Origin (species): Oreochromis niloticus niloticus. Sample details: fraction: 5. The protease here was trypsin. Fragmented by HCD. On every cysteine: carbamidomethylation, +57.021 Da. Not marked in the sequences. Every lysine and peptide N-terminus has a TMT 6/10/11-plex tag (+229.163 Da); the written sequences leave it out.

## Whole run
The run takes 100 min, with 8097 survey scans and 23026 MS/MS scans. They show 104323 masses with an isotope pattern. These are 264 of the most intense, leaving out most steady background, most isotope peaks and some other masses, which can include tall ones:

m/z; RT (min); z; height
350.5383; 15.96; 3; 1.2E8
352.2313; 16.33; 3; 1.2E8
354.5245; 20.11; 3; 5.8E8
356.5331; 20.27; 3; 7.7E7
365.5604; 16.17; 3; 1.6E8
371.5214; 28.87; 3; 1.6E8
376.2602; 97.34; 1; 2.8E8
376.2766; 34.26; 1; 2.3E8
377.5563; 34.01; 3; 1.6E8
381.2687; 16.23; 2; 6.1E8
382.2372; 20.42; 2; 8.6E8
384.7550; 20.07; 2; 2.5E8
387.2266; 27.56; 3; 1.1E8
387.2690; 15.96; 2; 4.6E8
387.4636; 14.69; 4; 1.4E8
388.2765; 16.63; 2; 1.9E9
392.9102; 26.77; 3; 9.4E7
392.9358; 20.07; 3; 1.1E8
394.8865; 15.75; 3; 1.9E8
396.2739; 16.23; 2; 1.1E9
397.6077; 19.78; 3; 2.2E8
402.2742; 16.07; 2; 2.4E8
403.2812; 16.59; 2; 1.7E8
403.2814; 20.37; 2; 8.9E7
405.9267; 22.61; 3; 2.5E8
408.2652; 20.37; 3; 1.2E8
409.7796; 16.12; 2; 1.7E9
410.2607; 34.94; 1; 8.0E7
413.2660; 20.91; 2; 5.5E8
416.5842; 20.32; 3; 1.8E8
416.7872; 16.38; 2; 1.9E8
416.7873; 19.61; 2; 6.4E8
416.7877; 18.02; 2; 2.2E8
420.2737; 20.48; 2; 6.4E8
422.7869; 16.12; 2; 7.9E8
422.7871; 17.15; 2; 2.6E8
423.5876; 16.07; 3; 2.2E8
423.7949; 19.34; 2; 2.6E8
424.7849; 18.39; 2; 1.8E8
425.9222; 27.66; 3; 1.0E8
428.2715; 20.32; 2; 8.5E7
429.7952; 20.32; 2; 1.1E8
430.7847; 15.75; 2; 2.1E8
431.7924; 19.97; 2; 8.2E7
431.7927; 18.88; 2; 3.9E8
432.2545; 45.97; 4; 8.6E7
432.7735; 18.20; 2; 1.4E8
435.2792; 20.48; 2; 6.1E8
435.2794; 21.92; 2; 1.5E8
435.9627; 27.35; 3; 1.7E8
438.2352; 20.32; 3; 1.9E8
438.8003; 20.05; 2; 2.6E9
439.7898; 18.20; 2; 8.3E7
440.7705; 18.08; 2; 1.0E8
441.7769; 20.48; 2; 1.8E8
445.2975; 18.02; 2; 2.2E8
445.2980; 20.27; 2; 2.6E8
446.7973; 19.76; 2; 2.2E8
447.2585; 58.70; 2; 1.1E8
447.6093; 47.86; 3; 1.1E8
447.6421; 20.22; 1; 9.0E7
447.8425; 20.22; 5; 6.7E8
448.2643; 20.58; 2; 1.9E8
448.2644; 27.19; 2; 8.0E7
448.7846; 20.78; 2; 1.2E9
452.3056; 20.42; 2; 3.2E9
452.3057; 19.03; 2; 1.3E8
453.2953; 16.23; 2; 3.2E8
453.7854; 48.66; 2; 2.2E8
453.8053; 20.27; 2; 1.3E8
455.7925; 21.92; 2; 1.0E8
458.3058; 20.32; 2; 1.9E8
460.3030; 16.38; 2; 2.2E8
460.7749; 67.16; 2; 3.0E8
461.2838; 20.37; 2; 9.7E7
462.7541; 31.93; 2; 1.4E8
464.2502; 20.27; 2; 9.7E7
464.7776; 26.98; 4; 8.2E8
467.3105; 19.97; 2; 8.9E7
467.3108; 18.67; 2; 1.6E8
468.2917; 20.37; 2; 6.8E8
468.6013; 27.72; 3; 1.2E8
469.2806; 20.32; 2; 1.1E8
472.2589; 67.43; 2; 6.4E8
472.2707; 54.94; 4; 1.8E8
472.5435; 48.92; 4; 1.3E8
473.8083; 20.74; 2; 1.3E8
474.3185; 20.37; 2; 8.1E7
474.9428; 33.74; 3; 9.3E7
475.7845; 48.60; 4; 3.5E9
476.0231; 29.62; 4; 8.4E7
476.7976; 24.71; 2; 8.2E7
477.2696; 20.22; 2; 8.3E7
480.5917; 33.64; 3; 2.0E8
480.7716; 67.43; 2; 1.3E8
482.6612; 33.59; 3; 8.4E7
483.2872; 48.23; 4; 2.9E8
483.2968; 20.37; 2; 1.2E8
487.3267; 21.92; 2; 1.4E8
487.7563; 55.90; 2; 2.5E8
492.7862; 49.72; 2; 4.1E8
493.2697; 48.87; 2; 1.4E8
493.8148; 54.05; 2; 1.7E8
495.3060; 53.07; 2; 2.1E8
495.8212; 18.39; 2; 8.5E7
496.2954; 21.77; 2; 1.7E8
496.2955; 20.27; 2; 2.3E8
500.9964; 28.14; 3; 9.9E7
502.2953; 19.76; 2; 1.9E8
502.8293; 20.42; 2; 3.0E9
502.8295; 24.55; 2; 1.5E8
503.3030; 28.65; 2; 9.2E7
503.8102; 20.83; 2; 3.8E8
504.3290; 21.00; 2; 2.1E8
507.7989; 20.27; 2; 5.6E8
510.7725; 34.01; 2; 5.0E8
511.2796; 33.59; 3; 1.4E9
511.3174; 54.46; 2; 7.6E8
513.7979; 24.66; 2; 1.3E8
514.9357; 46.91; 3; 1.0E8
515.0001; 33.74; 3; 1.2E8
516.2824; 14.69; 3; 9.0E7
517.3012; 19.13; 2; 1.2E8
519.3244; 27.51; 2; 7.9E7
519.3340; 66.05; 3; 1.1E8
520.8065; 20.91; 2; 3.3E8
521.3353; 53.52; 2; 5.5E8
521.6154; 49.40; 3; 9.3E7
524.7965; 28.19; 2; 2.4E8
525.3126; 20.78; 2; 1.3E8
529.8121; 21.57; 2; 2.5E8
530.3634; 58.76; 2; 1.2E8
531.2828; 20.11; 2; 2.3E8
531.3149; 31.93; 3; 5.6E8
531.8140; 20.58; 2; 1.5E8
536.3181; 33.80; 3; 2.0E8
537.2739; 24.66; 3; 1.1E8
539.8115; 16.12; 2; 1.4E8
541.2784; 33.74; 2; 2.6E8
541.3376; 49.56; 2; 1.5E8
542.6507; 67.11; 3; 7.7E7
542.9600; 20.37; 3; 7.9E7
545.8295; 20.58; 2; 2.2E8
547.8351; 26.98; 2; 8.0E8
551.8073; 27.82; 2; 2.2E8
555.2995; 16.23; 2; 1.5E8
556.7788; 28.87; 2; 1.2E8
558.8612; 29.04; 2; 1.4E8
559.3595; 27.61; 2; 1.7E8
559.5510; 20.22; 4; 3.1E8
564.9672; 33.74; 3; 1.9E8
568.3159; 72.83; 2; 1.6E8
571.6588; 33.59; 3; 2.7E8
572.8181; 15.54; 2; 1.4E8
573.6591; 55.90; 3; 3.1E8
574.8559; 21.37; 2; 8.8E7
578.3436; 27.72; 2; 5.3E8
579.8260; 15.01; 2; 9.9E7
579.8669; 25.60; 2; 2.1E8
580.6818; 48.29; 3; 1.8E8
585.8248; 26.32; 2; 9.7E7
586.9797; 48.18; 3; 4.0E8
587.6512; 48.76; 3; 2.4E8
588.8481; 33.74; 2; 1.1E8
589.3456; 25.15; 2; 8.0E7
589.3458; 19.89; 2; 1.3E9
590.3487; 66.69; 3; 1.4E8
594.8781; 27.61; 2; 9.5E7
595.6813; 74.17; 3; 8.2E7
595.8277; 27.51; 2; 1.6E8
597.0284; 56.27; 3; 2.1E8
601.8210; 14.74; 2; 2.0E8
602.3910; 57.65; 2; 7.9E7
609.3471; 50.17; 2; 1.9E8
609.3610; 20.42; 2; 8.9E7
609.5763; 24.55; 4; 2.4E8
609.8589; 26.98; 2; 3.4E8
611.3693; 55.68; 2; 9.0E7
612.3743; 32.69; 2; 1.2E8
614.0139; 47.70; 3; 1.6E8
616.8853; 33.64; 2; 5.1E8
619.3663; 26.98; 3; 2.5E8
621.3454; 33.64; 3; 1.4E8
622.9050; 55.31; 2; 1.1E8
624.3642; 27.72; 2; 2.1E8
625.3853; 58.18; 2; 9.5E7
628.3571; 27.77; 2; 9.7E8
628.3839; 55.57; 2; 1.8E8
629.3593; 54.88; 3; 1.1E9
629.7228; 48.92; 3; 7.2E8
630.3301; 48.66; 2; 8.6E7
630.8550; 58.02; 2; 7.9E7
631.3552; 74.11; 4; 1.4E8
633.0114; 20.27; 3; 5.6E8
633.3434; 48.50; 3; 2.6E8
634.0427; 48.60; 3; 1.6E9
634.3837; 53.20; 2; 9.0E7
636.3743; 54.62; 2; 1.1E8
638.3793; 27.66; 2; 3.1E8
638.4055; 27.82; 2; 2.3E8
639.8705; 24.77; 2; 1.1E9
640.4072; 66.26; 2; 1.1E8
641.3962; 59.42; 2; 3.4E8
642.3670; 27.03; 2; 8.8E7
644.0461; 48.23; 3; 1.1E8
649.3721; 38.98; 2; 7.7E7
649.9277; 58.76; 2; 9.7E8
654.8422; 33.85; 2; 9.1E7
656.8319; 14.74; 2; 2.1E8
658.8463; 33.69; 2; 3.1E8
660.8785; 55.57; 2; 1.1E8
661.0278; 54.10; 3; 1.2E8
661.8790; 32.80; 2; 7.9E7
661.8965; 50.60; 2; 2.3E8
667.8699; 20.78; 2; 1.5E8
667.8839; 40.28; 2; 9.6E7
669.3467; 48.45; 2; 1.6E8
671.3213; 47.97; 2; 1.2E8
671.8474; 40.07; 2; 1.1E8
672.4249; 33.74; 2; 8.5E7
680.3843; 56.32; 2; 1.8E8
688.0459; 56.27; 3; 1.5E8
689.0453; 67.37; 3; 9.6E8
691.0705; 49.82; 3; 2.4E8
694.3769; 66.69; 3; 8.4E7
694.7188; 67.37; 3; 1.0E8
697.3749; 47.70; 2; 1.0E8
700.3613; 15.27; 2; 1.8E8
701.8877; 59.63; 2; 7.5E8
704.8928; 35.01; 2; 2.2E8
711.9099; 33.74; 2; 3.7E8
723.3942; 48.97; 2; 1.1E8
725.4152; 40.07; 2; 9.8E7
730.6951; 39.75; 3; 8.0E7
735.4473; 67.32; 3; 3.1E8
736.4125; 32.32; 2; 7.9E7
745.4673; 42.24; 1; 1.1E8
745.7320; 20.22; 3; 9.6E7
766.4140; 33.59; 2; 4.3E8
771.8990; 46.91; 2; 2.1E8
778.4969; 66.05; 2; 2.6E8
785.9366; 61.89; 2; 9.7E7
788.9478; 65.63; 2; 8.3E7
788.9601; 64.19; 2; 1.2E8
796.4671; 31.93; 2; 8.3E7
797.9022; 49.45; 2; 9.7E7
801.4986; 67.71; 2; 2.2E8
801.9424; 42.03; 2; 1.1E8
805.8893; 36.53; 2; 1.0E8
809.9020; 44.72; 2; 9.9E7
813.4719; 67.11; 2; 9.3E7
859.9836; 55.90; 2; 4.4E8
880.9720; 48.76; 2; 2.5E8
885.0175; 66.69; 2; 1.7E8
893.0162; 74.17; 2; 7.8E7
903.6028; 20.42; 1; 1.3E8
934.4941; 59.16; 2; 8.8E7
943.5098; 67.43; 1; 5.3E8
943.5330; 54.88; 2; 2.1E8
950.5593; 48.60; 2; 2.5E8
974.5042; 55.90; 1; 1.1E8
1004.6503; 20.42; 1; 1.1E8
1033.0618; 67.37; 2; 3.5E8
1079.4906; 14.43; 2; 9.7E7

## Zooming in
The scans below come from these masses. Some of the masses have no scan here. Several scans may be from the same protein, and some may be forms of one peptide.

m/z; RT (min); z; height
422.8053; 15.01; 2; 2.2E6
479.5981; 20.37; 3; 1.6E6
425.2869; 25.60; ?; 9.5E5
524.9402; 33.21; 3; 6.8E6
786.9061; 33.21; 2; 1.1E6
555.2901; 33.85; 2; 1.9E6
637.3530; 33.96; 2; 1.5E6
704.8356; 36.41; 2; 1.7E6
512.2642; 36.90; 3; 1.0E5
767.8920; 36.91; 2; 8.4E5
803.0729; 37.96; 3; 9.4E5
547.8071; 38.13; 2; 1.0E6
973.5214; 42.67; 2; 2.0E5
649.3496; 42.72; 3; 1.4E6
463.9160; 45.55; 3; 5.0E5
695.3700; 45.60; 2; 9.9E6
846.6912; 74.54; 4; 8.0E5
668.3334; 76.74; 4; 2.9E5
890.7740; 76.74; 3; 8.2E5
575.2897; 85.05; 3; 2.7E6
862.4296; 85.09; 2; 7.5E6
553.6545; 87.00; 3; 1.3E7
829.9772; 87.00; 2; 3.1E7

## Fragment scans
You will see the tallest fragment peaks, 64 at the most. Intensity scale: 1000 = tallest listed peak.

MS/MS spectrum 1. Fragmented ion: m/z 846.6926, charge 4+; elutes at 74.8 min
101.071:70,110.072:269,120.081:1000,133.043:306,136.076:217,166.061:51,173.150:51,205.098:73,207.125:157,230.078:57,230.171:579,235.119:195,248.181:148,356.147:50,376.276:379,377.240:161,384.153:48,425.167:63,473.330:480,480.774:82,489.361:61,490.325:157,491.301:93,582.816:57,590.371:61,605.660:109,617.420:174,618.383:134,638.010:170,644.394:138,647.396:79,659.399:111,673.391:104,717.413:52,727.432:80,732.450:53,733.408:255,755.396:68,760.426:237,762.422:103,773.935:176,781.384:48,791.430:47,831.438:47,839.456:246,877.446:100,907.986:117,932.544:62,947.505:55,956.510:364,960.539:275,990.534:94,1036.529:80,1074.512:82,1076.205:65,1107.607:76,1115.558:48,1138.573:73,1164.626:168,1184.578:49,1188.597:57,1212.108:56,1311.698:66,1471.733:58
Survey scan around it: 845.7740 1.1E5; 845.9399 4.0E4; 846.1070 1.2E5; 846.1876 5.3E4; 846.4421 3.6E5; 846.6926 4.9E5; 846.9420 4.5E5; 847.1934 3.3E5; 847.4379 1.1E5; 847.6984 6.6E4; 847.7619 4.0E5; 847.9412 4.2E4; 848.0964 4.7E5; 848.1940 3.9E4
Proposed peptides:
#1 FIQDNIFGFCPHMNDNNKDQLK with an M+1 precursor 0.99
Protein: Protein disulfide-isomerase (PDIA3, A0A669EG24)
Peak annotations:
  101.07 immonium Q
  110.07 immonium H
  120.08 immonium F
  133.04 immonium C(cam)
  205.10 int. FG
  207.13 int. PH-CO
  230.08 int. DN
  230.17 tag ion
  235.12 int. PH
  376.28 y1
  377.24 b1
  489.36 y2
  490.33 b2
  605.66 y11^3
  617.42 y3
  618.38 b3
  638.01 y12^3
  659.40 y7^2
  732.45 y4
  733.41 b4
  773.94 y9^2
  839.46 y10^2
  907.99 y11^2
  932.54 a6
  947.51 y12-H2O^2
  956.51 y12^2
  960.54 b6
  1036.53 y13^2
  1107.61 b7
  1138.57 y15^2
  1164.63 b8
  1212.11 y16^2
  1311.70 b9
  1471.73 b10

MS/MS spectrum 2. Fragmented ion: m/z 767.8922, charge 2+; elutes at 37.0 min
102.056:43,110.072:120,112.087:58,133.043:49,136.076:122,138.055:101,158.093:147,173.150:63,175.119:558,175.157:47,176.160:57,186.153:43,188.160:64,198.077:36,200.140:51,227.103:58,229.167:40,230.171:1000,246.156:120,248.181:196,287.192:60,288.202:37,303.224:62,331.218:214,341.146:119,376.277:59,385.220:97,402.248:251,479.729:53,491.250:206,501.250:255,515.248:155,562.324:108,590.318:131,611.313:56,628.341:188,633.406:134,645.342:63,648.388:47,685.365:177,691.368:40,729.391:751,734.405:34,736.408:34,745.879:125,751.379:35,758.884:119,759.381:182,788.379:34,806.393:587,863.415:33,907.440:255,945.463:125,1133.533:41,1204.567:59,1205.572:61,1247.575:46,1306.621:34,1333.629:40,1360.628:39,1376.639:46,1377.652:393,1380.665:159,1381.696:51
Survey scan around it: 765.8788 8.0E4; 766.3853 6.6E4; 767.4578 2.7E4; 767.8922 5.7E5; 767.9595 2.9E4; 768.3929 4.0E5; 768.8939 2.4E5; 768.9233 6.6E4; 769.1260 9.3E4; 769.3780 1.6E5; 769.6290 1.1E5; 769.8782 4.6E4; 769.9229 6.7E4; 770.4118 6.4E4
Proposed peptides:
#1 TCVTDTPENLR 0.99
Protein: LIM and SH3 domain protein 1 (LASP1, A0A669ELI5)
Peak annotations:
  102.06 immonium E
  112.09 immonium R-NH3
  133.04 immonium C(cam)
  158.09 y1-NH3
  175.12 y1
  227.10 int. PE
  230.17 tag ion
  288.20 y2
  303.22 a1
  331.22 b1
  341.15 int. PEN
  385.22 y3-NH3
  402.25 y3
  491.25 b2
  562.32 a3
  590.32 b3
  611.31 y5-NH3
  628.34 y5
  691.37 b4
  729.39 y6
  758.88 p-H2O^2
  759.38 p-NH3^2
  788.38 b5-H2O
  806.39 b5
  907.44 b6
  945.46 y8
  1133.53 b8
  1204.57 y10
  1205.57 y10 isotope
  1247.58 b9

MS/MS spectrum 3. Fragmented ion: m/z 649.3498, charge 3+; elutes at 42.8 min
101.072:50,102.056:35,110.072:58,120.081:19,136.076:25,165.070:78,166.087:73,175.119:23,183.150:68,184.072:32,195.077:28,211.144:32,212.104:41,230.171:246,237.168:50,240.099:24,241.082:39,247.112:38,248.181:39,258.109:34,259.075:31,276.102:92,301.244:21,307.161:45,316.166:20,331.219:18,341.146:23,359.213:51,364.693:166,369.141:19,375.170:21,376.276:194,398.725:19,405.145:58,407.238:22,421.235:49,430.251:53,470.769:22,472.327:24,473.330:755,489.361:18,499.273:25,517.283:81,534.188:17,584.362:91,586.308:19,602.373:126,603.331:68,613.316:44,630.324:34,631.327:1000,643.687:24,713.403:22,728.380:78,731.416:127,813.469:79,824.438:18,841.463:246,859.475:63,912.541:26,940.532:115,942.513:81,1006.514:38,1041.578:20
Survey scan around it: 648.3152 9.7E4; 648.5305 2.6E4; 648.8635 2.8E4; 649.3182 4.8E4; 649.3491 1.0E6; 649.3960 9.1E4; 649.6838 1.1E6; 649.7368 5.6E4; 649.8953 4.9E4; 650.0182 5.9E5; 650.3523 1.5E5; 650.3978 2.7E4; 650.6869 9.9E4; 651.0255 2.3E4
Proposed peptides:
#1 EASNPLVM(ox)QEEPK 0.99
Protein: Protein disulfide-isomerase (PDIA3, A0A669EG24)
Peak annotations:
  101.07 immonium Q
  102.06 immonium E
  183.15 int. PL-CO
  211.14 int. PL
  212.10 int. NP
  230.17 tag ion
  237.17 y2^2
  240.10 int. QE-H2O
  247.11 int. VM(ox)
  258.11 int. QE
  276.10 int. M(ox)Q
  331.22 a1
  359.21 b1
  375.17 int. VM(ox)Q
  376.28 y1
  405.15 int. M(ox)QE
  421.24 y5-H2O^2
  430.25 b2
  473.33 y2
  499.27 b3-H2O
  517.28 b3
  534.19 int. M(ox)QEE
  584.36 y3-H2O
  602.37 y3
  603.33 a4
  613.32 b4-H2O
  631.33 b4
  713.40 y4-H2O
  728.38 b5
  731.42 y4
  813.47 a6
  824.44 b6-NH3
  841.46 b6
  859.48 y5
  912.54 a7
  940.53 b7
  942.51 y6-CH4SO
  1006.51 y6
  1041.58 y7-CH4SO

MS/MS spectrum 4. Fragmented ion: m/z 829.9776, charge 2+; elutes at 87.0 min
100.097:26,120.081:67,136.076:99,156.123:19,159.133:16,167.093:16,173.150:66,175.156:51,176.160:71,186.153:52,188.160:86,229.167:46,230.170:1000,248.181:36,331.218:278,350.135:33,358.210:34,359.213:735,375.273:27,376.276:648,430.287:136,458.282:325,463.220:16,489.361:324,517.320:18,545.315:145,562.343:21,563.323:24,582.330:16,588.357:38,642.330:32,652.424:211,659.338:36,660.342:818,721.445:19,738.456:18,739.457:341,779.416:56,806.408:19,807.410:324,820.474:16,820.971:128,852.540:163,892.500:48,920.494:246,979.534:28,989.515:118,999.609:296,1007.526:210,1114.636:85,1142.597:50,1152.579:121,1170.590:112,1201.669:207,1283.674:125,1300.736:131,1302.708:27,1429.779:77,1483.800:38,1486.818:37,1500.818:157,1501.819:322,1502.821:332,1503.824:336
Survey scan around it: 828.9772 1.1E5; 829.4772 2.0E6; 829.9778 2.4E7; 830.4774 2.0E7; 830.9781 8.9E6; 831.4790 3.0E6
Proposed peptides:
#1 EVSDFLSYLK 0.99
Protein: Protein disulfide-isomerase (PDIA3, A0A669EG24)
Peak annotations:
  120.08 immonium F
  136.08 immonium Y
  230.17 tag ion
  331.22 a1
  350.14 int. SDF
  359.21 b1
  376.28 y1
  430.29 a2
  458.28 b2
  463.22 int. SDFL
  489.36 y2
  517.32 a3
  545.32 b3
  642.33 b4-H2O
  652.42 y3
  660.34 b4
  721.45 y4-H2O
  739.46 y4
  779.42 a5
  807.41 b5
  820.97 p-H2O^2
  852.54 y5
  892.50 a6
  920.49 b6
  979.53 a7
  989.52 b7-H2O
  999.61 y6
  1007.53 b7
  1114.64 y7
  1142.60 a8
  1152.58 b8-H2O
  1170.59 b8
  1201.67 y8
  1283.67 b9
  1300.74 y9

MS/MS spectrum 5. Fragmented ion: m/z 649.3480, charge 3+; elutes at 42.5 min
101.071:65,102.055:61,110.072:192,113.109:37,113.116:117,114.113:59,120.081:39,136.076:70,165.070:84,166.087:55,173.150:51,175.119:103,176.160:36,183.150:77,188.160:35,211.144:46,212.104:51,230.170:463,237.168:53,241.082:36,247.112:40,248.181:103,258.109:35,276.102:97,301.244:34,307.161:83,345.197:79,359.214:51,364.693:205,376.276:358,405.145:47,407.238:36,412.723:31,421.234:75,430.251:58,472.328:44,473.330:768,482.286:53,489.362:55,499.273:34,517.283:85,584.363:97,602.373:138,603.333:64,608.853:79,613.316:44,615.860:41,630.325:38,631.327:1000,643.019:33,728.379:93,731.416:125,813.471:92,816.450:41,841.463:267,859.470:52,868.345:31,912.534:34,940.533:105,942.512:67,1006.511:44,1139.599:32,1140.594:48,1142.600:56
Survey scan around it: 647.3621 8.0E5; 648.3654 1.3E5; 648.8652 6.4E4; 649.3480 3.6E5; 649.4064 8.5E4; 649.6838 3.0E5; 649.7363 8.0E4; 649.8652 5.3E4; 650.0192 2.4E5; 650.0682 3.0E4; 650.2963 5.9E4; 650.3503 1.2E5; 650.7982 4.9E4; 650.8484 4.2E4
Same precursor as scan 3 and at about the same time. Recurring here: that scan's b7, y1, y2, y2^2, y3, y4, y5 and y6.
Proposed peptides:
#1 EASNPLVM(ox)QEEPK 0.99
Protein: Protein disulfide-isomerase (PDIA3, A0A669EG24)
Peak annotations:
  101.07 immonium Q
  102.06 immonium E
  183.15 int. PL-CO
  211.14 int. PL
  212.10 int. NP
  230.17 tag ion
  237.17 y2^2
  247.11 int. VM(ox)
  258.11 int. QE
  276.10 int. M(ox)Q
  359.21 b1
  376.28 y1
  405.15 int. M(ox)QE
  421.23 y5-H2O^2
  430.25 b2
  473.33 y2
  499.27 b3-H2O
  517.28 b3
  584.36 y3-H2O
  602.37 y3
  603.33 a4
  613.32 b4-H2O
  631.33 b4
  728.38 b5
  731.42 y4
  813.47 a6
  841.46 b6
  859.47 y5
  912.53 a7
  940.53 b7
  942.51 y6-CH4SO
  1006.51 y6

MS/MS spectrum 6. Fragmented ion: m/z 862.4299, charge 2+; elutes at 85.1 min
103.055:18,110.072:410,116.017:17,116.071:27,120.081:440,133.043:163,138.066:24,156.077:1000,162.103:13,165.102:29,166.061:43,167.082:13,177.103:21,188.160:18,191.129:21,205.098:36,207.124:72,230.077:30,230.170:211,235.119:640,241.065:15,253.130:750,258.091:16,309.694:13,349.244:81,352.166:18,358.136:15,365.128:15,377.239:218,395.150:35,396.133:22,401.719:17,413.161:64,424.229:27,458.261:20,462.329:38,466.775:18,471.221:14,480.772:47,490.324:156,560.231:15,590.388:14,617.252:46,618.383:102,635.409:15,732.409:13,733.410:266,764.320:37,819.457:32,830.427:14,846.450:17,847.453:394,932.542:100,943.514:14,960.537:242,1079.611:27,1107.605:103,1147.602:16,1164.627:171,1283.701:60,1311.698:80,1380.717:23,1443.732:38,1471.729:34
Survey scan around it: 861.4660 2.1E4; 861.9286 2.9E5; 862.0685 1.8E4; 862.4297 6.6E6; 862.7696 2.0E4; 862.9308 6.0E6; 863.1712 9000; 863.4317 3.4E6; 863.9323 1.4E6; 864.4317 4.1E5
Proposed peptides:
#1 FIQDNIFGFCPH 0.99
Protein: Protein disulfide-isomerase (PDIA3, A0A669EG24)
Peak annotations:
  110.07 immonium H
  120.08 immonium F
  133.04 immonium C(cam)
  138.07 y1-H2O
  156.08 y1
  177.10 int. FG-CO
  205.10 int. FG
  230.08 int. DN
  230.17 tag ion
  235.12 y2-H2O
  253.13 y2
  258.09 int. CP
  349.24 a1
  352.17 int. FGF
  358.14 int. QDN
  365.13 int. GFC
  377.24 b1
  395.15 y3-H2O
  413.16 y3
  462.33 a2
  471.22 int. IQDN
  490.32 b2
  560.23 y4
  590.39 a3
  617.25 y5
  618.38 b3
  733.41 b4
  764.32 y6
  819.46 a5
  830.43 b5-NH3
  847.45 b5
  932.54 a6
  943.51 b6-NH3
  960.54 b6
  1079.61 a7
  1107.61 b7
  1147.60 b8-NH3
  1164.63 b8
  1283.70 a9
  1311.70 b9
  1443.73 a10
  1471.73 b10

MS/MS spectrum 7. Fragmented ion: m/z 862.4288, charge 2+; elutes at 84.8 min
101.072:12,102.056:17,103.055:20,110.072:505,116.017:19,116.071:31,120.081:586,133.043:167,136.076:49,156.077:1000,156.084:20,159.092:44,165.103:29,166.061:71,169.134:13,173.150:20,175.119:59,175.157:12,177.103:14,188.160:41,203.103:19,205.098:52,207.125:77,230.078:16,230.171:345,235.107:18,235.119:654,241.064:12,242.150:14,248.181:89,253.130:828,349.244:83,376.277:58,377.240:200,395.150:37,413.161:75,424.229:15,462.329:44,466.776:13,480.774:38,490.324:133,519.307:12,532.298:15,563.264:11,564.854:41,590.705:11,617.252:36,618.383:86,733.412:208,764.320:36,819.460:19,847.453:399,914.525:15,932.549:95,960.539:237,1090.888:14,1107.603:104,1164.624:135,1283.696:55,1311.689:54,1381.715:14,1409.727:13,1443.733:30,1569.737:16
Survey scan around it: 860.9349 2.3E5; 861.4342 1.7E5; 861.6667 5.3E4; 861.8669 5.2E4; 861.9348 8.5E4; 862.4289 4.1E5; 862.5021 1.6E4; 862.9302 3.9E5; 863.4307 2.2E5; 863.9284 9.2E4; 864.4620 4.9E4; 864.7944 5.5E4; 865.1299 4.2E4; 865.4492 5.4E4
The same precursor as scan 6 and at about the same time. Recurring here: that scan's b7, b8, b9, y1, y2, y3, y5 and y6.
Proposed peptides:
#1 FIQDNIFGFCPH 0.99
Protein: Protein disulfide-isomerase (PDIA3, A0A669EG24)
Peak annotations:
  101.07 immonium Q
  110.07 immonium H
  120.08 immonium F
  133.04 immonium C(cam)
  156.08 y1
  177.10 int. FG-CO
  205.10 int. FG
  230.08 int. DN
  230.17 tag ion
  235.12 y2-H2O
  242.15 int. IQ
  253.13 y2
  349.24 a1
  377.24 b1
  395.15 y3-H2O
  413.16 y3
  462.33 a2
  490.32 b2
  617.25 y5
  618.38 b3
  733.41 b4
  764.32 y6
  819.46 a5
  847.45 b5
  932.55 a6
  960.54 b6
  1107.60 b7
  1164.62 b8
  1283.70 a9
  1311.69 b9

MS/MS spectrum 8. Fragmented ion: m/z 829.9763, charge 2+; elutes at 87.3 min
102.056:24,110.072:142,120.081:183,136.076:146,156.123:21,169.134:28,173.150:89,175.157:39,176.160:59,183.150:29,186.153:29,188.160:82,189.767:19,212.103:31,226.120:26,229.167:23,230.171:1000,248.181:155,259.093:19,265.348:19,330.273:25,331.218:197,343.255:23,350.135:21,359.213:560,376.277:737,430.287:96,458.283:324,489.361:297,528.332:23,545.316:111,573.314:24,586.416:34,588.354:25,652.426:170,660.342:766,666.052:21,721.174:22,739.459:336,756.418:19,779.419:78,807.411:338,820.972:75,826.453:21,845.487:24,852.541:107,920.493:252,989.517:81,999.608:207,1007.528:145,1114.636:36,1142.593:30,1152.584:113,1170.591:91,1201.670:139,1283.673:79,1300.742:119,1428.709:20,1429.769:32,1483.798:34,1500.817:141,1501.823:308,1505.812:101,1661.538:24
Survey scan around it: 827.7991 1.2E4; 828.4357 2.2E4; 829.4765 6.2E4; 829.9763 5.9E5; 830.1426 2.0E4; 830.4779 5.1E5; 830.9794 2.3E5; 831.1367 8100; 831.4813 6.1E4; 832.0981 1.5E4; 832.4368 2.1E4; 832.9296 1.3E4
Same precursor as scan 4 and at about the same time. Recurring here: that scan's y2, y3, y4, y5, y6, y7, y8 and y9.
Proposed peptides:
#1 EVSDFLSYLK 0.99
Protein: Protein disulfide-isomerase (PDIA3, A0A669EG24)
Peak annotations:
  102.06 immonium E
  120.08 immonium F
  136.08 immonium Y
  230.17 tag ion
  331.22 a1
  350.14 int. SDF
  359.21 b1
  376.28 y1
  430.29 a2
  458.28 b2
  489.36 y2
  545.32 b3
  652.43 y3
  660.34 b4
  739.46 y4
  779.42 a5
  807.41 b5
  820.97 p-H2O^2
  852.54 y5
  920.49 b6
  989.52 b7-H2O
  999.61 y6
  1007.53 b7
  1114.64 y7
  1142.59 a8
  1152.58 b8-H2O
  1170.59 b8
  1201.67 y8
  1283.67 b9
  1300.74 y9

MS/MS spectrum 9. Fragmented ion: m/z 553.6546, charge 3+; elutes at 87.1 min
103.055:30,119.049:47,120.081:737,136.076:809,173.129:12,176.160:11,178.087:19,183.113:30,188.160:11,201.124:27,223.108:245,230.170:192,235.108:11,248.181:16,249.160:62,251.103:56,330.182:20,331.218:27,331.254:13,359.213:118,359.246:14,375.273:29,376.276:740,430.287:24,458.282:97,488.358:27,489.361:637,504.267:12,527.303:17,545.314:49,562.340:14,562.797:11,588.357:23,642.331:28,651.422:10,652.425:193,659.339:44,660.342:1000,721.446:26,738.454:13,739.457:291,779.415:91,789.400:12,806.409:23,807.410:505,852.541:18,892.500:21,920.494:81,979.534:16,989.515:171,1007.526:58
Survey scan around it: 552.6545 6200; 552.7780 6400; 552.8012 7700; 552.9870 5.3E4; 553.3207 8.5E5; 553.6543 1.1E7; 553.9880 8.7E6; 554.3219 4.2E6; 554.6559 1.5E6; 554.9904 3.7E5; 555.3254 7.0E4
Same neutral mass as scan 4, in a different charge state and at about the same time. The peaks in common include that scan's b5, b6, b7, y1, y2, y3, y4 and y5.
Proposed peptides:
#1 EVSDFLSYLK 0.99
Protein: Protein disulfide-isomerase (PDIA3, A0A669EG24)
Peak annotations:
  120.08 immonium F
  136.08 immonium Y
  173.13 int. LS-CO
  183.11 int. LS-H2O
  201.12 int. LS
  223.11 int. SY-CO
  230.17 tag ion
  251.10 int. SY
  331.22 a1
  359.21 b1
  359.25 y1-NH3
  376.28 y1
  430.29 a2
  458.28 b2
  489.36 y2
  527.30 b3-H2O
  545.31 b3
  642.33 b4-H2O
  652.43 y3
  660.34 b4
  721.45 y4-H2O
  739.46 y4
  779.42 a5
  789.40 b5-H2O
  807.41 b5
  852.54 y5
  892.50 a6
  920.49 b6
  979.53 a7
  989.52 b7-H2O
  1007.53 b7

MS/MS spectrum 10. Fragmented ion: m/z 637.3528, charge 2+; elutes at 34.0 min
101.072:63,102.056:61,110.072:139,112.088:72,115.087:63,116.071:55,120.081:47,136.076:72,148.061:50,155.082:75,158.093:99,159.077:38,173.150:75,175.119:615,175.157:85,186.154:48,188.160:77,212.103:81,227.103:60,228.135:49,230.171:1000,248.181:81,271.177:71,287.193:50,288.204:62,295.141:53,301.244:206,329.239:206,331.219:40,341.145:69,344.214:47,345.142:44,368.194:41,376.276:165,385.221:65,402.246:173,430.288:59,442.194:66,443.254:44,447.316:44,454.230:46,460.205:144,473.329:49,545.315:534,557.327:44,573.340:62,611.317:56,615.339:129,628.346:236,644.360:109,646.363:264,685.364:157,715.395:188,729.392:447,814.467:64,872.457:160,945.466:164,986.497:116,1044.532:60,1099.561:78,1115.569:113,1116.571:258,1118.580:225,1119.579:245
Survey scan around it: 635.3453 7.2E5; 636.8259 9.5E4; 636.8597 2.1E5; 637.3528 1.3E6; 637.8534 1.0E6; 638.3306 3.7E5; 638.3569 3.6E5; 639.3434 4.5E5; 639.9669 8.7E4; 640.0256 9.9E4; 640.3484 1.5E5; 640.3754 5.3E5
Relative to scan 2, this peptide measures about 261.08 Da lighter. Recurring here: scan 2's y1, y2, y3, y5, y6 and y8. Shifted by that mass: scan 2's b3 to 329.24 (b1 here), b4 to 430.29 (b2 here), b5 to 545.32 (b3 here), b6 to 646.36 (b4 here), b8 to 872.46 (b6 here).
Proposed peptides:
#1 VTDTPENLR 0.99
Protein: LIM and SH3 domain protein 1 (LASP1, A0A669ELI5)
Peak annotations:
  102.06 immonium E
  112.09 immonium R-NH3
  158.09 y1-NH3
  175.12 y1
  227.10 int. PE
  228.14 int. NL
  230.17 tag ion
  271.18 y2-NH3
  288.20 y2
  301.24 a1
  329.24 b1
  341.15 int. PEN
  385.22 y3-NH3
  402.25 y3
  430.29 b2
  442.19 int. TPEN
  454.23 int. PENL
  545.32 b3
  611.32 y5-NH3
  628.35 y5
  646.36 b4
  729.39 y6
  872.46 b6
  945.47 y8
  986.50 b7

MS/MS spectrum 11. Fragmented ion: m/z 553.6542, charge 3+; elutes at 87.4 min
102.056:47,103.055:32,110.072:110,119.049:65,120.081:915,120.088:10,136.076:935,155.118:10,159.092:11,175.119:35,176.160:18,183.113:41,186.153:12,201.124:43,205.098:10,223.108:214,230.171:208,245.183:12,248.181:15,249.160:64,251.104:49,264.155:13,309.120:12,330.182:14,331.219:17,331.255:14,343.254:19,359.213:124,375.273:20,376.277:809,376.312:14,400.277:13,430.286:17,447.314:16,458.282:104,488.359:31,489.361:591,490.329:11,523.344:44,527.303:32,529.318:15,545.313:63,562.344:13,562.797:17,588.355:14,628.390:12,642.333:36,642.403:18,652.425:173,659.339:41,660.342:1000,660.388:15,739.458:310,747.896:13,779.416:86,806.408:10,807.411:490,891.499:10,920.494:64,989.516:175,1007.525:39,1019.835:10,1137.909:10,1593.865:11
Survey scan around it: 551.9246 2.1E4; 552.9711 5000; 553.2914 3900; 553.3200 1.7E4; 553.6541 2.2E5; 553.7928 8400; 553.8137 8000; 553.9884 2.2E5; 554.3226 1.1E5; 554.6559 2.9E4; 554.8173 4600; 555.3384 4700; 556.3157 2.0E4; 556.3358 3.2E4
The same neutral mass as scan 4, at another charge and at about the same time. Shared peaks include scan 4's b4, b5, b6, b7, y1, y2, y3 and y4.
Proposed peptides:
#1 EVSDFLSYLK 0.99
Protein: Protein disulfide-isomerase (PDIA3, A0A669EG24)
Peak annotations:
  102.06 immonium E
  120.08 immonium F
  136.08 immonium Y
  183.11 int. LS-H2O
  201.12 int. LS
  223.11 int. SY-CO
  230.17 tag ion
  245.18 y2^2
  251.10 int. SY
  331.22 a1
  359.21 b1
  376.28 y1
  430.29 a2
  458.28 b2
  489.36 y2
  527.30 b3-H2O
  545.31 b3
  642.33 b4-H2O
  652.43 y3
  660.34 b4
  739.46 y4
  779.42 a5
  807.41 b5
  920.49 b6
  989.52 b7-H2O
  1007.53 b7

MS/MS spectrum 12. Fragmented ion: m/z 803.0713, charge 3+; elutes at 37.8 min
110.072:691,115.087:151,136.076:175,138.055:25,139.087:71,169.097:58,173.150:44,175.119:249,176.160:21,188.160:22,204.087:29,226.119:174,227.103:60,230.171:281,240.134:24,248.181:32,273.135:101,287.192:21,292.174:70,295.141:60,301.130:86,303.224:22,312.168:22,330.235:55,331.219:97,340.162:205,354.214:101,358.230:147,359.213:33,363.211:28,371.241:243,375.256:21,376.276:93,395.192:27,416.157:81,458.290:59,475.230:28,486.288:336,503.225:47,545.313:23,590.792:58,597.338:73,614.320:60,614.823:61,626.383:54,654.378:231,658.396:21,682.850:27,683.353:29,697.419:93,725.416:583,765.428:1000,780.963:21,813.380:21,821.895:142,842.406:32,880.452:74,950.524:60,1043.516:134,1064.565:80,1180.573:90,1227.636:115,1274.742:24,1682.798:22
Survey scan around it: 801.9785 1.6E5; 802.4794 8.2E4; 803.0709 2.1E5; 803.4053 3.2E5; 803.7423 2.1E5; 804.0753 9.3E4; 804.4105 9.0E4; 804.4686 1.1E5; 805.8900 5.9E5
Proposed peptides:
#1 QQPAAPQNYHYDPAPEPVR 0.99
Protein: LIM and SH3 domain protein 1 (LASP1, A0A669ELI5)
Peak annotations:
  110.07 immonium H
  136.08 immonium Y
  169.10 int. PA
  175.12 y1
  226.12 int. QP
  227.10 int. PE
  230.17 tag ion
  240.13 int. PAA
  273.14 int. YH-CO
  301.13 int. YH
  330.24 a1
  340.16 int. PQN
  354.21 y3-NH3
  358.23 b1
  371.24 y3
  395.19 int. PAPE
  416.16 int. HYD
  458.29 a2
  486.29 b2
  503.23 int. PQNY
  590.79 y10^2
  597.34 y5
  626.38 a4
  654.38 b4
  682.85 b10^2
  683.35 b10^2 isotope
  697.42 a5
  725.42 b5
  765.43 y7
  813.38 b12-NH3^2
  821.90 b12^2
  880.45 y8
  950.52 b7
  1043.52 y9
  1064.57 b8
  1180.57 y10
  1227.64 b9
  1682.80 y14

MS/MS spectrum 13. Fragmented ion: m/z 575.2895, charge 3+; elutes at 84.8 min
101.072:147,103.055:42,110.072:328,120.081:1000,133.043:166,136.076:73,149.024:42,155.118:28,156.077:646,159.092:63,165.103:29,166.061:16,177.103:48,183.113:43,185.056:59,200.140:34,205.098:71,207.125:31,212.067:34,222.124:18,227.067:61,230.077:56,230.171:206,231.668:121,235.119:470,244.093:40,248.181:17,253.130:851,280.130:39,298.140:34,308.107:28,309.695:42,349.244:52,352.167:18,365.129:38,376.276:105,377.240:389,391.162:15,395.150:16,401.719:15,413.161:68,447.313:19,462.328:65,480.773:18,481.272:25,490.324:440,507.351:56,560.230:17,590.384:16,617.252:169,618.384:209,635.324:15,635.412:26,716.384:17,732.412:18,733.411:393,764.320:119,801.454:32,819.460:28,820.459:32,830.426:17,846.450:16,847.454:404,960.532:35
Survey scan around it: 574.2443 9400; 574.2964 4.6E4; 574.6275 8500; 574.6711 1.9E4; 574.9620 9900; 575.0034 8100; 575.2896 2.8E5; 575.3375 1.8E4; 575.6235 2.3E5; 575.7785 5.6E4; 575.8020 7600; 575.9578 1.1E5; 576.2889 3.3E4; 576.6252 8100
Same neutral mass as scan 6, at another charge and at about the same time. The peaks in common include scan 6's b5, b6, y1, y2, y3, y4, y5 and y6.
Proposed peptides:
#1 FIQDNIFGFCPH 0.99
Protein: Protein disulfide-isomerase (PDIA3, A0A669EG24)
Peak annotations:
  101.07 immonium Q
  110.07 immonium H
  120.08 immonium F
  133.04 immonium C(cam)
  156.08 y1
  177.10 int. FG-CO
  205.10 int. FG
  230.08 int. DN
  230.17 tag ion
  235.12 y2-H2O
  244.09 int. QD
  253.13 y2
  308.11 int. FC
  349.24 a1
  352.17 int. FGF
  365.13 int. GFC
  377.24 b1
  395.15 y3-H2O
  413.16 y3
  462.33 a2
  490.32 b2
  560.23 y4
  590.38 a3
  617.25 y5
  618.38 b3
  716.38 b4-NH3
  733.41 b4
  764.32 y6
  819.46 a5
  830.43 b5-NH3
  847.45 b5
  960.53 b6

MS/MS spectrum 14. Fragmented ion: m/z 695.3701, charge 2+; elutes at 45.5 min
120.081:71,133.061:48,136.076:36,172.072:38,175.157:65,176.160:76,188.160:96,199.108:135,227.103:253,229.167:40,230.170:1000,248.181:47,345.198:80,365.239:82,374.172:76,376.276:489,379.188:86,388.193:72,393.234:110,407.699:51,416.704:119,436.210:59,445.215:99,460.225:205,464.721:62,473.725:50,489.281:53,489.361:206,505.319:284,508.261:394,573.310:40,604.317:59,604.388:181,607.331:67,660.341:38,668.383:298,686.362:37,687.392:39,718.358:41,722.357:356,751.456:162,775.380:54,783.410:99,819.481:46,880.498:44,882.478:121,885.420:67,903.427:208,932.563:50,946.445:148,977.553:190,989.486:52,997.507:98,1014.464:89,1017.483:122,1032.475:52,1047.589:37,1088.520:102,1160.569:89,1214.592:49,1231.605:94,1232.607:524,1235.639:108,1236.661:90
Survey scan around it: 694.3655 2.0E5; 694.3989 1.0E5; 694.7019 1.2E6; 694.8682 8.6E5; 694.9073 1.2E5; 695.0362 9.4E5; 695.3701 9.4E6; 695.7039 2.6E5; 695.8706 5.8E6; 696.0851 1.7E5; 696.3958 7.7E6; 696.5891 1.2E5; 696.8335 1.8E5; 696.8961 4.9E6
Proposed peptides:
#1 YDVDYEK 0.99
Protein: Protein disulfide-isomerase (PDIA3, A0A669EG24)
Peak annotations:
  136.08 immonium Y
  230.17 tag ion
  365.24 a1
  376.28 y1
  393.23 b1
  505.32 y2
  508.26 b2
  607.33 b3
  668.38 y3
  686.36 p-H2O^2
  722.36 b4
  783.41 y4
  882.48 y5
  885.42 b5
  997.51 y6
  1014.46 b6

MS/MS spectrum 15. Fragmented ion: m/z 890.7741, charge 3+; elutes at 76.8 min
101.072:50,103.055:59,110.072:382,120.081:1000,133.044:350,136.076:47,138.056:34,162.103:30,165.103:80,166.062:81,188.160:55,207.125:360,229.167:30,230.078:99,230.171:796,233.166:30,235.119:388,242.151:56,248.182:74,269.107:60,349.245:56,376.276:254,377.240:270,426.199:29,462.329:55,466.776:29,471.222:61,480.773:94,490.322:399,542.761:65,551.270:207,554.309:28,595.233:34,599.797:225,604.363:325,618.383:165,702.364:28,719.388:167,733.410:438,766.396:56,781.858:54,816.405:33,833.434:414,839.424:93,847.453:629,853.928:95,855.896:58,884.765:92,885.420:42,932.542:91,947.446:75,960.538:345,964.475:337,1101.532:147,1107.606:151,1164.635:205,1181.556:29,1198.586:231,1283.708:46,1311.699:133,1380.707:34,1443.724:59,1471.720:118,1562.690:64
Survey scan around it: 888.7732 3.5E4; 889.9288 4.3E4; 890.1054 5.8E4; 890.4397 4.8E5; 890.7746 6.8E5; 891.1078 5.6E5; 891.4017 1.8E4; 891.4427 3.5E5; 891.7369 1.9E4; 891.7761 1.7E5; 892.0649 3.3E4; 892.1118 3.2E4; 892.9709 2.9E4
Proposed peptides:
#1 FIQDNIFGFCPHMNDNNK with an M+1 precursor 0.99
Protein: Protein disulfide-isomerase (PDIA3, A0A669EG24)
Peak annotations:
  101.07 immonium Q
  110.07 immonium H
  120.08 immonium F
  133.04 immonium C(cam)
  207.13 int. PH-CO
  230.08 int. DN
  230.17 tag ion
  235.12 int. PH
  242.15 int. IQ
  269.11 int. HM
  349.25 a1
  376.28 y1
  377.24 b1
  462.33 a2
  471.22 int. IQDN
  490.32 b2
  542.76 y7-NH3^2
  551.27 y7^2
  595.23 int. PHMND
  599.80 y8^2
  604.36 y3
  618.38 b3
  702.36 y4-NH3
  719.39 y4
  733.41 b4
  781.86 y11^2
  816.41 y5-NH3
  833.43 y5
  847.45 b5
  884.77 p-NH3^3
  932.54 a6
  947.45 y6-NH3
  960.54 b6
  964.48 y6
  1101.53 y7
  1107.61 b7
  1164.64 b8
  1181.56 y8-NH3
  1198.59 y8
  1283.71 a9
  1311.70 b9
  1443.72 a10
  1471.72 b10

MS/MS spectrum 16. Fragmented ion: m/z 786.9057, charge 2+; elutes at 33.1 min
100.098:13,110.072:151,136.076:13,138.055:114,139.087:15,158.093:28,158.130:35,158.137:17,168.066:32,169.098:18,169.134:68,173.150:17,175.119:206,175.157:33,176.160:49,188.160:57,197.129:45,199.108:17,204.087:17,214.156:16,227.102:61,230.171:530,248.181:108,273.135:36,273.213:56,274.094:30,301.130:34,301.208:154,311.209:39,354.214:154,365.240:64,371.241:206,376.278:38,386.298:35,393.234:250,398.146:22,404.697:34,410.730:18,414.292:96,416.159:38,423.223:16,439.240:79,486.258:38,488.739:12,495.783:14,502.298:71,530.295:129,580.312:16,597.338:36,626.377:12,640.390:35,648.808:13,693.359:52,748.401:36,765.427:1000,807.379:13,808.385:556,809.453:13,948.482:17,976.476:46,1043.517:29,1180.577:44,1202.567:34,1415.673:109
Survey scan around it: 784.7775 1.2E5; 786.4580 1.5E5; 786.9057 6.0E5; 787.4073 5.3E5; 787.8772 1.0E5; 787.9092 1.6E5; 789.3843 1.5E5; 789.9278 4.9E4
Against scan 12, this peptide measures about 834.40 Da lighter. Shared peaks include that scan's y1, y3, y5, y7, y9 and y10. Moved by the same mass: scan 12's b9 to 393.23 (b1 here).
Proposed peptides:
#1 YHYDPAPEPVR 0.99
Protein: LIM and SH3 domain protein 1 (LASP1, A0A669ELI5)
Peak annotations:
  110.07 immonium H
  136.08 immonium Y
  158.09 y1-NH3
  169.10 int. PA
  169.13 int. PV-CO
  175.12 y1
  197.13 int. PV
  199.11 int. PE-CO
  227.10 int. PE
  230.17 tag ion
  273.14 int. HY-CO
  301.13 int. HY
  354.21 y3-NH3
  365.24 a1
  371.24 y3
  393.23 b1
  416.16 int. HYD
  423.22 int. PEPV
  488.74 b6^2
  502.30 a2
  530.30 b2
  580.31 y5-NH3
  597.34 y5
  693.36 b3
  748.40 y7-NH3
  765.43 y7
  808.39 b4
  948.48 a6
  976.48 b6
  1043.52 y9
  1180.58 y10
  1202.57 b8

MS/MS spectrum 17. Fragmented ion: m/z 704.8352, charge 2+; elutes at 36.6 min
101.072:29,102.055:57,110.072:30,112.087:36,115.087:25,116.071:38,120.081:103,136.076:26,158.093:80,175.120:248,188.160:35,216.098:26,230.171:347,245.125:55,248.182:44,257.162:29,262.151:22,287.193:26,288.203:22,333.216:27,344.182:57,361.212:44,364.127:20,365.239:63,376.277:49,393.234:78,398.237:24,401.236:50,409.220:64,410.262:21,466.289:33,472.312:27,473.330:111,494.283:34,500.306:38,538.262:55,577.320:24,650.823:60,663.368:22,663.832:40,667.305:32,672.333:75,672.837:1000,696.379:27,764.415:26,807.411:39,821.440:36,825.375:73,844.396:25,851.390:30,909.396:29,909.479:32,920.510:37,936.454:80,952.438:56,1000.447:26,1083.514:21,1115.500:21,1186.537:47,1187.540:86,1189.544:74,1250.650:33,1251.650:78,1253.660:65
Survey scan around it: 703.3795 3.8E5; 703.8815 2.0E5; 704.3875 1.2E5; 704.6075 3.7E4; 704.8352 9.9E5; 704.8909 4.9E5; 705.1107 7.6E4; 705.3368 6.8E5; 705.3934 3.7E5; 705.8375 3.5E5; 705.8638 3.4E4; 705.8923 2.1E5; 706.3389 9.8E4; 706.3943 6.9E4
Proposed peptides:
#1 YTM(ox)TEEFSR 0.99
Protein: Protein disulfide-isomerase (PDIA3, A0A669EG24)
Peak annotations:
  102.06 immonium E
  112.09 immonium R-NH3
  120.08 immonium F
  136.08 immonium Y
  158.09 y1-NH3
  175.12 y1
  230.17 tag ion
  245.13 y2-NH3
  262.15 y2
  365.24 a1
  393.23 b1
  409.22 y3
  466.29 a2
  494.28 b2
  538.26 y4
  577.32 b3-CH4SO
  667.31 y5
  672.84 p-CH4SO^2
  807.41 b5-CH4SO
  851.39 y7-CH4SO
  936.45 b6-CH4SO
  952.44 y8-CH4SO
  1000.45 b6
  1083.51 b7-CH4SO
Likely also present: GNVYTGVSQVR, charge 2, m/z 704.89; its peaks: b2 401.24, b3 500.31, b4 663.37, b5 764.42, b6 821.44, y8 909.48, b7 920.51

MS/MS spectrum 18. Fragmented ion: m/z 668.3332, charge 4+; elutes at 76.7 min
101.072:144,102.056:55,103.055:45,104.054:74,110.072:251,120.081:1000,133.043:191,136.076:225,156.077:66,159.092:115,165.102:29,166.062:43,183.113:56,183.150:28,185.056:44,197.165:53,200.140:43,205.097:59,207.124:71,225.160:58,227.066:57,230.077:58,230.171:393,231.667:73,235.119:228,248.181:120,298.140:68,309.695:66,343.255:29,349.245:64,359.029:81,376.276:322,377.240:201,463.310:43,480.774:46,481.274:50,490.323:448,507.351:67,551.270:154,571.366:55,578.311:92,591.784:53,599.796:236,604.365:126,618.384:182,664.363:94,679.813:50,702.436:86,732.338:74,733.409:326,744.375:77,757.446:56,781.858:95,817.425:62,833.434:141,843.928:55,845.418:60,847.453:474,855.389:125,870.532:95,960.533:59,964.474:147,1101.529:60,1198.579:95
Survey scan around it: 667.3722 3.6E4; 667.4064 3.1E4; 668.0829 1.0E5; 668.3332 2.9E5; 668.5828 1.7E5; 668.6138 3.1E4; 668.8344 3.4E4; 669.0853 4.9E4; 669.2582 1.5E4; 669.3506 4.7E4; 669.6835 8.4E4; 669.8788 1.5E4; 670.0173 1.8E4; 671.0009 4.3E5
Proposed peptides:
#1 FIQDNIFGFCPHMNDNNK with an M+1 precursor 0.99
Protein: Protein disulfide-isomerase (PDIA3, A0A669EG24)
Peak annotations:
  101.07 immonium Q
  104.05 immonium M
  110.07 immonium H
  120.08 immonium F
  133.04 immonium C(cam)
  205.10 int. FG
  207.12 int. PH-CO
  230.08 int. DN
  230.17 tag ion
  235.12 int. PH
  349.25 a1
  376.28 y1
  377.24 b1
  490.32 b2
  551.27 y7^2
  599.80 y8^2
  604.37 y3
  618.38 b3
  679.81 y9^2
  733.41 b4
  781.86 y11^2
  833.43 y5
  847.45 b5
  855.39 y12^2
  960.53 b6
  964.47 y6
  1101.53 y7
  1198.58 y8

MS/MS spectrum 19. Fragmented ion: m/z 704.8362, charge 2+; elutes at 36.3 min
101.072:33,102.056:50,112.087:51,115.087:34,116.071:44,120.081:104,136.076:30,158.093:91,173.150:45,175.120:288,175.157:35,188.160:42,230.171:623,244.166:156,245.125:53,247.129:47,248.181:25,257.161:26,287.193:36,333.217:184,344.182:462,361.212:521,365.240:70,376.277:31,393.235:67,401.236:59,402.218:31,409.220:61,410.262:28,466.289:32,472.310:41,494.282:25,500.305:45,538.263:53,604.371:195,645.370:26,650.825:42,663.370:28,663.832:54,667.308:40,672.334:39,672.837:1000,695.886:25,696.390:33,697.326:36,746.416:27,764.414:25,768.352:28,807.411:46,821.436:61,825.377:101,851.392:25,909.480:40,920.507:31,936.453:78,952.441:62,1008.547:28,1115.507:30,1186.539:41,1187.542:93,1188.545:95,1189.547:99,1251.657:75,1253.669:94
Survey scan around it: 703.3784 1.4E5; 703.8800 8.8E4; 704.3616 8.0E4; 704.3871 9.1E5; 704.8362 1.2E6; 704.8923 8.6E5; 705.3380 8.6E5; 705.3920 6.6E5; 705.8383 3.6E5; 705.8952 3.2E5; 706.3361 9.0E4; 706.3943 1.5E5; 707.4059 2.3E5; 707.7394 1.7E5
The same precursor as scan 17 and at about the same time. Recurring here: that scan's b1, b2, y1, y3, y4 and y5.
Proposed peptides:
#1 YTM(ox)TEEFSR 0.99
Protein: Protein disulfide-isomerase (PDIA3, A0A669EG24)
Peak annotations:
  102.06 immonium E
  112.09 immonium R-NH3
  120.08 immonium F
  136.08 immonium Y
  158.09 y1-NH3
  175.12 y1
  230.17 tag ion
  245.13 y2-NH3
  365.24 a1
  393.24 b1
  409.22 y3
  466.29 a2
  494.28 b2
  538.26 y4
  667.31 y5
  672.84 p-CH4SO^2
  768.35 y6
  807.41 b5-CH4SO
  851.39 y7-CH4SO
  936.45 b6-CH4SO
  952.44 y8-CH4SO
Likely also present: GNVYTGVSQVR, charge 2, m/z 704.89; its peaks: b2 401.24, b3 500.31, y6 645.37, b4 663.37, y7 746.42, b5 764.41, b6 821.44, y8 909.48, b7 920.51, y9 1008.55

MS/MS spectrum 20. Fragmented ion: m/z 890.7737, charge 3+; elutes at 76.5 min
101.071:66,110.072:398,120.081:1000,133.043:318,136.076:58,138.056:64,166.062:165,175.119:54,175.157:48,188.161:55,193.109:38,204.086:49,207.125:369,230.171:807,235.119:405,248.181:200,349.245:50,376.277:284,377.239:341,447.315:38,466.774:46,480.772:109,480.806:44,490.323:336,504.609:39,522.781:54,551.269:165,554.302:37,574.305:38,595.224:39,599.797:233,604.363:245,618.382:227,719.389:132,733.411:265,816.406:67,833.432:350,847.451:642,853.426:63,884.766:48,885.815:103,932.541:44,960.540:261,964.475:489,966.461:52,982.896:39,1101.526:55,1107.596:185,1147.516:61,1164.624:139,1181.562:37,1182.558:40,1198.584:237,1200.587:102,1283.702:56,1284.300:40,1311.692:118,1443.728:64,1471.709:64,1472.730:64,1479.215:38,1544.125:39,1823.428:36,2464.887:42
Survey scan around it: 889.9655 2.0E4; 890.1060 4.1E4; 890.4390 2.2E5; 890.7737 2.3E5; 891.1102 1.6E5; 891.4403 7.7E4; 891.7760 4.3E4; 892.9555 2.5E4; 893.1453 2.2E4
Proposed peptides:
#1 FIQDNIFGFCPHMNDNNK with an M+1 precursor 0.99
Protein: Protein disulfide-isomerase (PDIA3, A0A669EG24)
Peak annotations:
  101.07 immonium Q
  110.07 immonium H
  120.08 immonium F
  133.04 immonium C(cam)
  207.13 int. PH-CO
  230.17 tag ion
  235.12 int. PH
  349.25 a1
  376.28 y1
  377.24 b1
  490.32 b2
  551.27 y7^2
  599.80 y8^2
  604.36 y3
  618.38 b3
  719.39 y4
  733.41 b4
  816.41 y5-NH3
  833.43 y5
  847.45 b5
  853.43 b12^2
  884.77 p-NH3^3
  932.54 a6
  960.54 b6
  964.48 y6
  1101.53 y7
  1107.60 b7
  1147.52 b17^2
  1164.62 b8
  1181.56 y8-NH3
  1182.56 y8-NH3 isotope
  1198.58 y8
  1283.70 a9
  1311.69 b9
  1443.73 a10
  1471.71 b10

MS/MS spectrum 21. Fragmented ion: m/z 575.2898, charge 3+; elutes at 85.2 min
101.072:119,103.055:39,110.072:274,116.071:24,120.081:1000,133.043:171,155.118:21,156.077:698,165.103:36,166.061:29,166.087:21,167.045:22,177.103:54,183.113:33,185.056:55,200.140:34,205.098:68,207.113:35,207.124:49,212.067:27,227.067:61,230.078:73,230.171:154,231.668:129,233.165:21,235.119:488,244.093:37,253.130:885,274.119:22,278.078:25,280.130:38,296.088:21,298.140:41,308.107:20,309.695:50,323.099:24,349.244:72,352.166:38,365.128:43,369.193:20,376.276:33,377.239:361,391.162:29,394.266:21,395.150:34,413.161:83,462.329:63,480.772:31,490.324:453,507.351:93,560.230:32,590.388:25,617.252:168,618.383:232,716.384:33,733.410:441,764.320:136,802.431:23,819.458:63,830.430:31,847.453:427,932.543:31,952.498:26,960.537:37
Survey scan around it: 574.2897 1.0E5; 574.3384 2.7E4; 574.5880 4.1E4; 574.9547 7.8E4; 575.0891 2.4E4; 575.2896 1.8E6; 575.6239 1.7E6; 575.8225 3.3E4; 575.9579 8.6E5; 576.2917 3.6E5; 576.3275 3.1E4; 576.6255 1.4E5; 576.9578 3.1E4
The same precursor as scan 13 and at about the same time. The peaks in common include scan 13's b5, b6, y1, y2, y3, y4, y5 and y6.
Proposed peptides:
#1 FIQDNIFGFCPH 0.99
Protein: Protein disulfide-isomerase (PDIA3, A0A669EG24)
Peak annotations:
  101.07 immonium Q
  110.07 immonium H
  120.08 immonium F
  133.04 immonium C(cam)
  156.08 y1
  177.10 int. FG-CO
  205.10 int. FG
  230.08 int. DN
  230.17 tag ion
  235.12 y2-H2O
  244.09 int. QD
  253.13 y2
  308.11 int. FC
  349.24 a1
  352.17 int. FGF
  365.13 int. GFC
  377.24 b1
  395.15 y3-H2O
  413.16 y3
  462.33 a2
  490.32 b2
  560.23 y4
  590.39 a3
  617.25 y5
  618.38 b3
  716.38 b4-NH3
  733.41 b4
  764.32 y6
  819.46 a5
  830.43 b5-NH3
  847.45 b5
  932.54 a6
  960.54 b6

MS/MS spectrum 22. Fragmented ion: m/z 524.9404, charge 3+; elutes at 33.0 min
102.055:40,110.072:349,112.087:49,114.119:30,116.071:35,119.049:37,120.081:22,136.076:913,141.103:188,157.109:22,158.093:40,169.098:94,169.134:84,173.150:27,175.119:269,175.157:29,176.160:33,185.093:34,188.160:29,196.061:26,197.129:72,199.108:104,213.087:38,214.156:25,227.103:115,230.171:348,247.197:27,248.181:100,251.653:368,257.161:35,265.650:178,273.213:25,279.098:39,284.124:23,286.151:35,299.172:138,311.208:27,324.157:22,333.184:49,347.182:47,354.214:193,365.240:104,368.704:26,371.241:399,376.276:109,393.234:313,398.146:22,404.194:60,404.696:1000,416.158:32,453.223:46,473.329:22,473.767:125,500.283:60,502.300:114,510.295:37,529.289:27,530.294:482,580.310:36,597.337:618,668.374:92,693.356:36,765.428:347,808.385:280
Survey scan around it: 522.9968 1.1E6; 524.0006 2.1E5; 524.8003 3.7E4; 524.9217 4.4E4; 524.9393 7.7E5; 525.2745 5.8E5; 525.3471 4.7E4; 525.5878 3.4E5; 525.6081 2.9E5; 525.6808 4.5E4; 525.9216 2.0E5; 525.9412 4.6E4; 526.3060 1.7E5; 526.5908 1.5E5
Same neutral mass as scan 16, in a different charge state and at about the same time. The peaks in common include that scan's b1, b2, b3, b4, y1, y3, y5 and y7.
Proposed peptides:
#1 YHYDPAPEPVR 0.99
Protein: LIM and SH3 domain protein 1 (LASP1, A0A669ELI5)
Peak annotations:
  102.06 immonium E
  110.07 immonium H
  112.09 immonium R-NH3
  136.08 immonium Y
  141.10 int. PA-CO
  157.11 y1-H2O
  158.09 y1-NH3
  169.10 int. PA
  169.13 int. PV-CO
  175.12 y1
  185.09 int. DP-CO
  197.13 int. PV
  199.11 int. PE-CO
  213.09 int. DP
  227.10 int. PE
  230.17 tag ion
  257.16 y2-NH3
  265.65 b2^2
  279.10 int. YD
  284.12 int. DPA
  299.17 y5^2
  324.16 int. PEP
  347.18 b3^2
  354.21 y3-NH3
  365.24 a1
  371.24 y3
  393.23 b1
  404.70 b4^2
  416.16 int. HYD
  453.22 b5^2
  500.28 y4
  502.30 a2
  530.29 b2
  580.31 y5-NH3
  597.34 y5
  668.37 y6
  693.36 b3
  765.43 y7
  808.39 b4

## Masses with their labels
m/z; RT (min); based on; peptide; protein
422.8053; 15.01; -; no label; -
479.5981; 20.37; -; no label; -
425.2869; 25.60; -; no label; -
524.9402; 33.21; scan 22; YHYDPAPEPVR; LASP1
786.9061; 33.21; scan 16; YHYDPAPEPVR; LASP1
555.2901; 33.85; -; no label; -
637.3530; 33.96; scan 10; VTDTPENLR; LASP1
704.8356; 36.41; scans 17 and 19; YTM(ox)TEEFSR; PDIA3
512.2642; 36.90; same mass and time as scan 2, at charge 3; TCVTDTPENLR; LASP1
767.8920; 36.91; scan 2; TCVTDTPENLR; LASP1
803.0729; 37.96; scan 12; QQPAAPQNYHYDPAPEPVR; LASP1
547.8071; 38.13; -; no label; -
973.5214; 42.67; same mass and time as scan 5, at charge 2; EASNPLVM(ox)QEEPK; PDIA3
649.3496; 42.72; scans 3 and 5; EASNPLVM(ox)QEEPK; PDIA3
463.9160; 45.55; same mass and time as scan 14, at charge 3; YDVDYEK; PDIA3
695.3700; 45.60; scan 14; YDVDYEK; PDIA3
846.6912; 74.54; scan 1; FIQDNIFGFCPHMNDNNKDQLK with an M+1 precursor; PDIA3
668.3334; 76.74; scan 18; FIQDNIFGFCPHMNDNNK with an M+1 precursor; PDIA3
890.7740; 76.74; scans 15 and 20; FIQDNIFGFCPHMNDNNK with an M+1 precursor; PDIA3
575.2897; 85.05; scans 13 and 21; FIQDNIFGFCPH; PDIA3
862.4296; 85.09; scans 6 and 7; FIQDNIFGFCPH; PDIA3
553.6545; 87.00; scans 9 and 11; EVSDFLSYLK; PDIA3
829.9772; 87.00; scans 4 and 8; EVSDFLSYLK; PDIA3

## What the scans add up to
- Scans 1, 3, 4, 5, 6, 7, 8, 9, 11, 13, 14, 15, 17, 18, 19, 20 and 21: 7 peptides of Protein disulfide-isomerase (PDIA3, A0A669EG24). These scans cover residues 234-255, 264-270, 334-342, 470-479 and 481-493 of its 502 residues.
- Scans 2, 10, 12, 16 and 22: 4 peptides of LIM and SH3 domain protein 1 (LASP1, A0A669ELI5). These scans cover residues 63-73 and 149-167 of its 235 residues.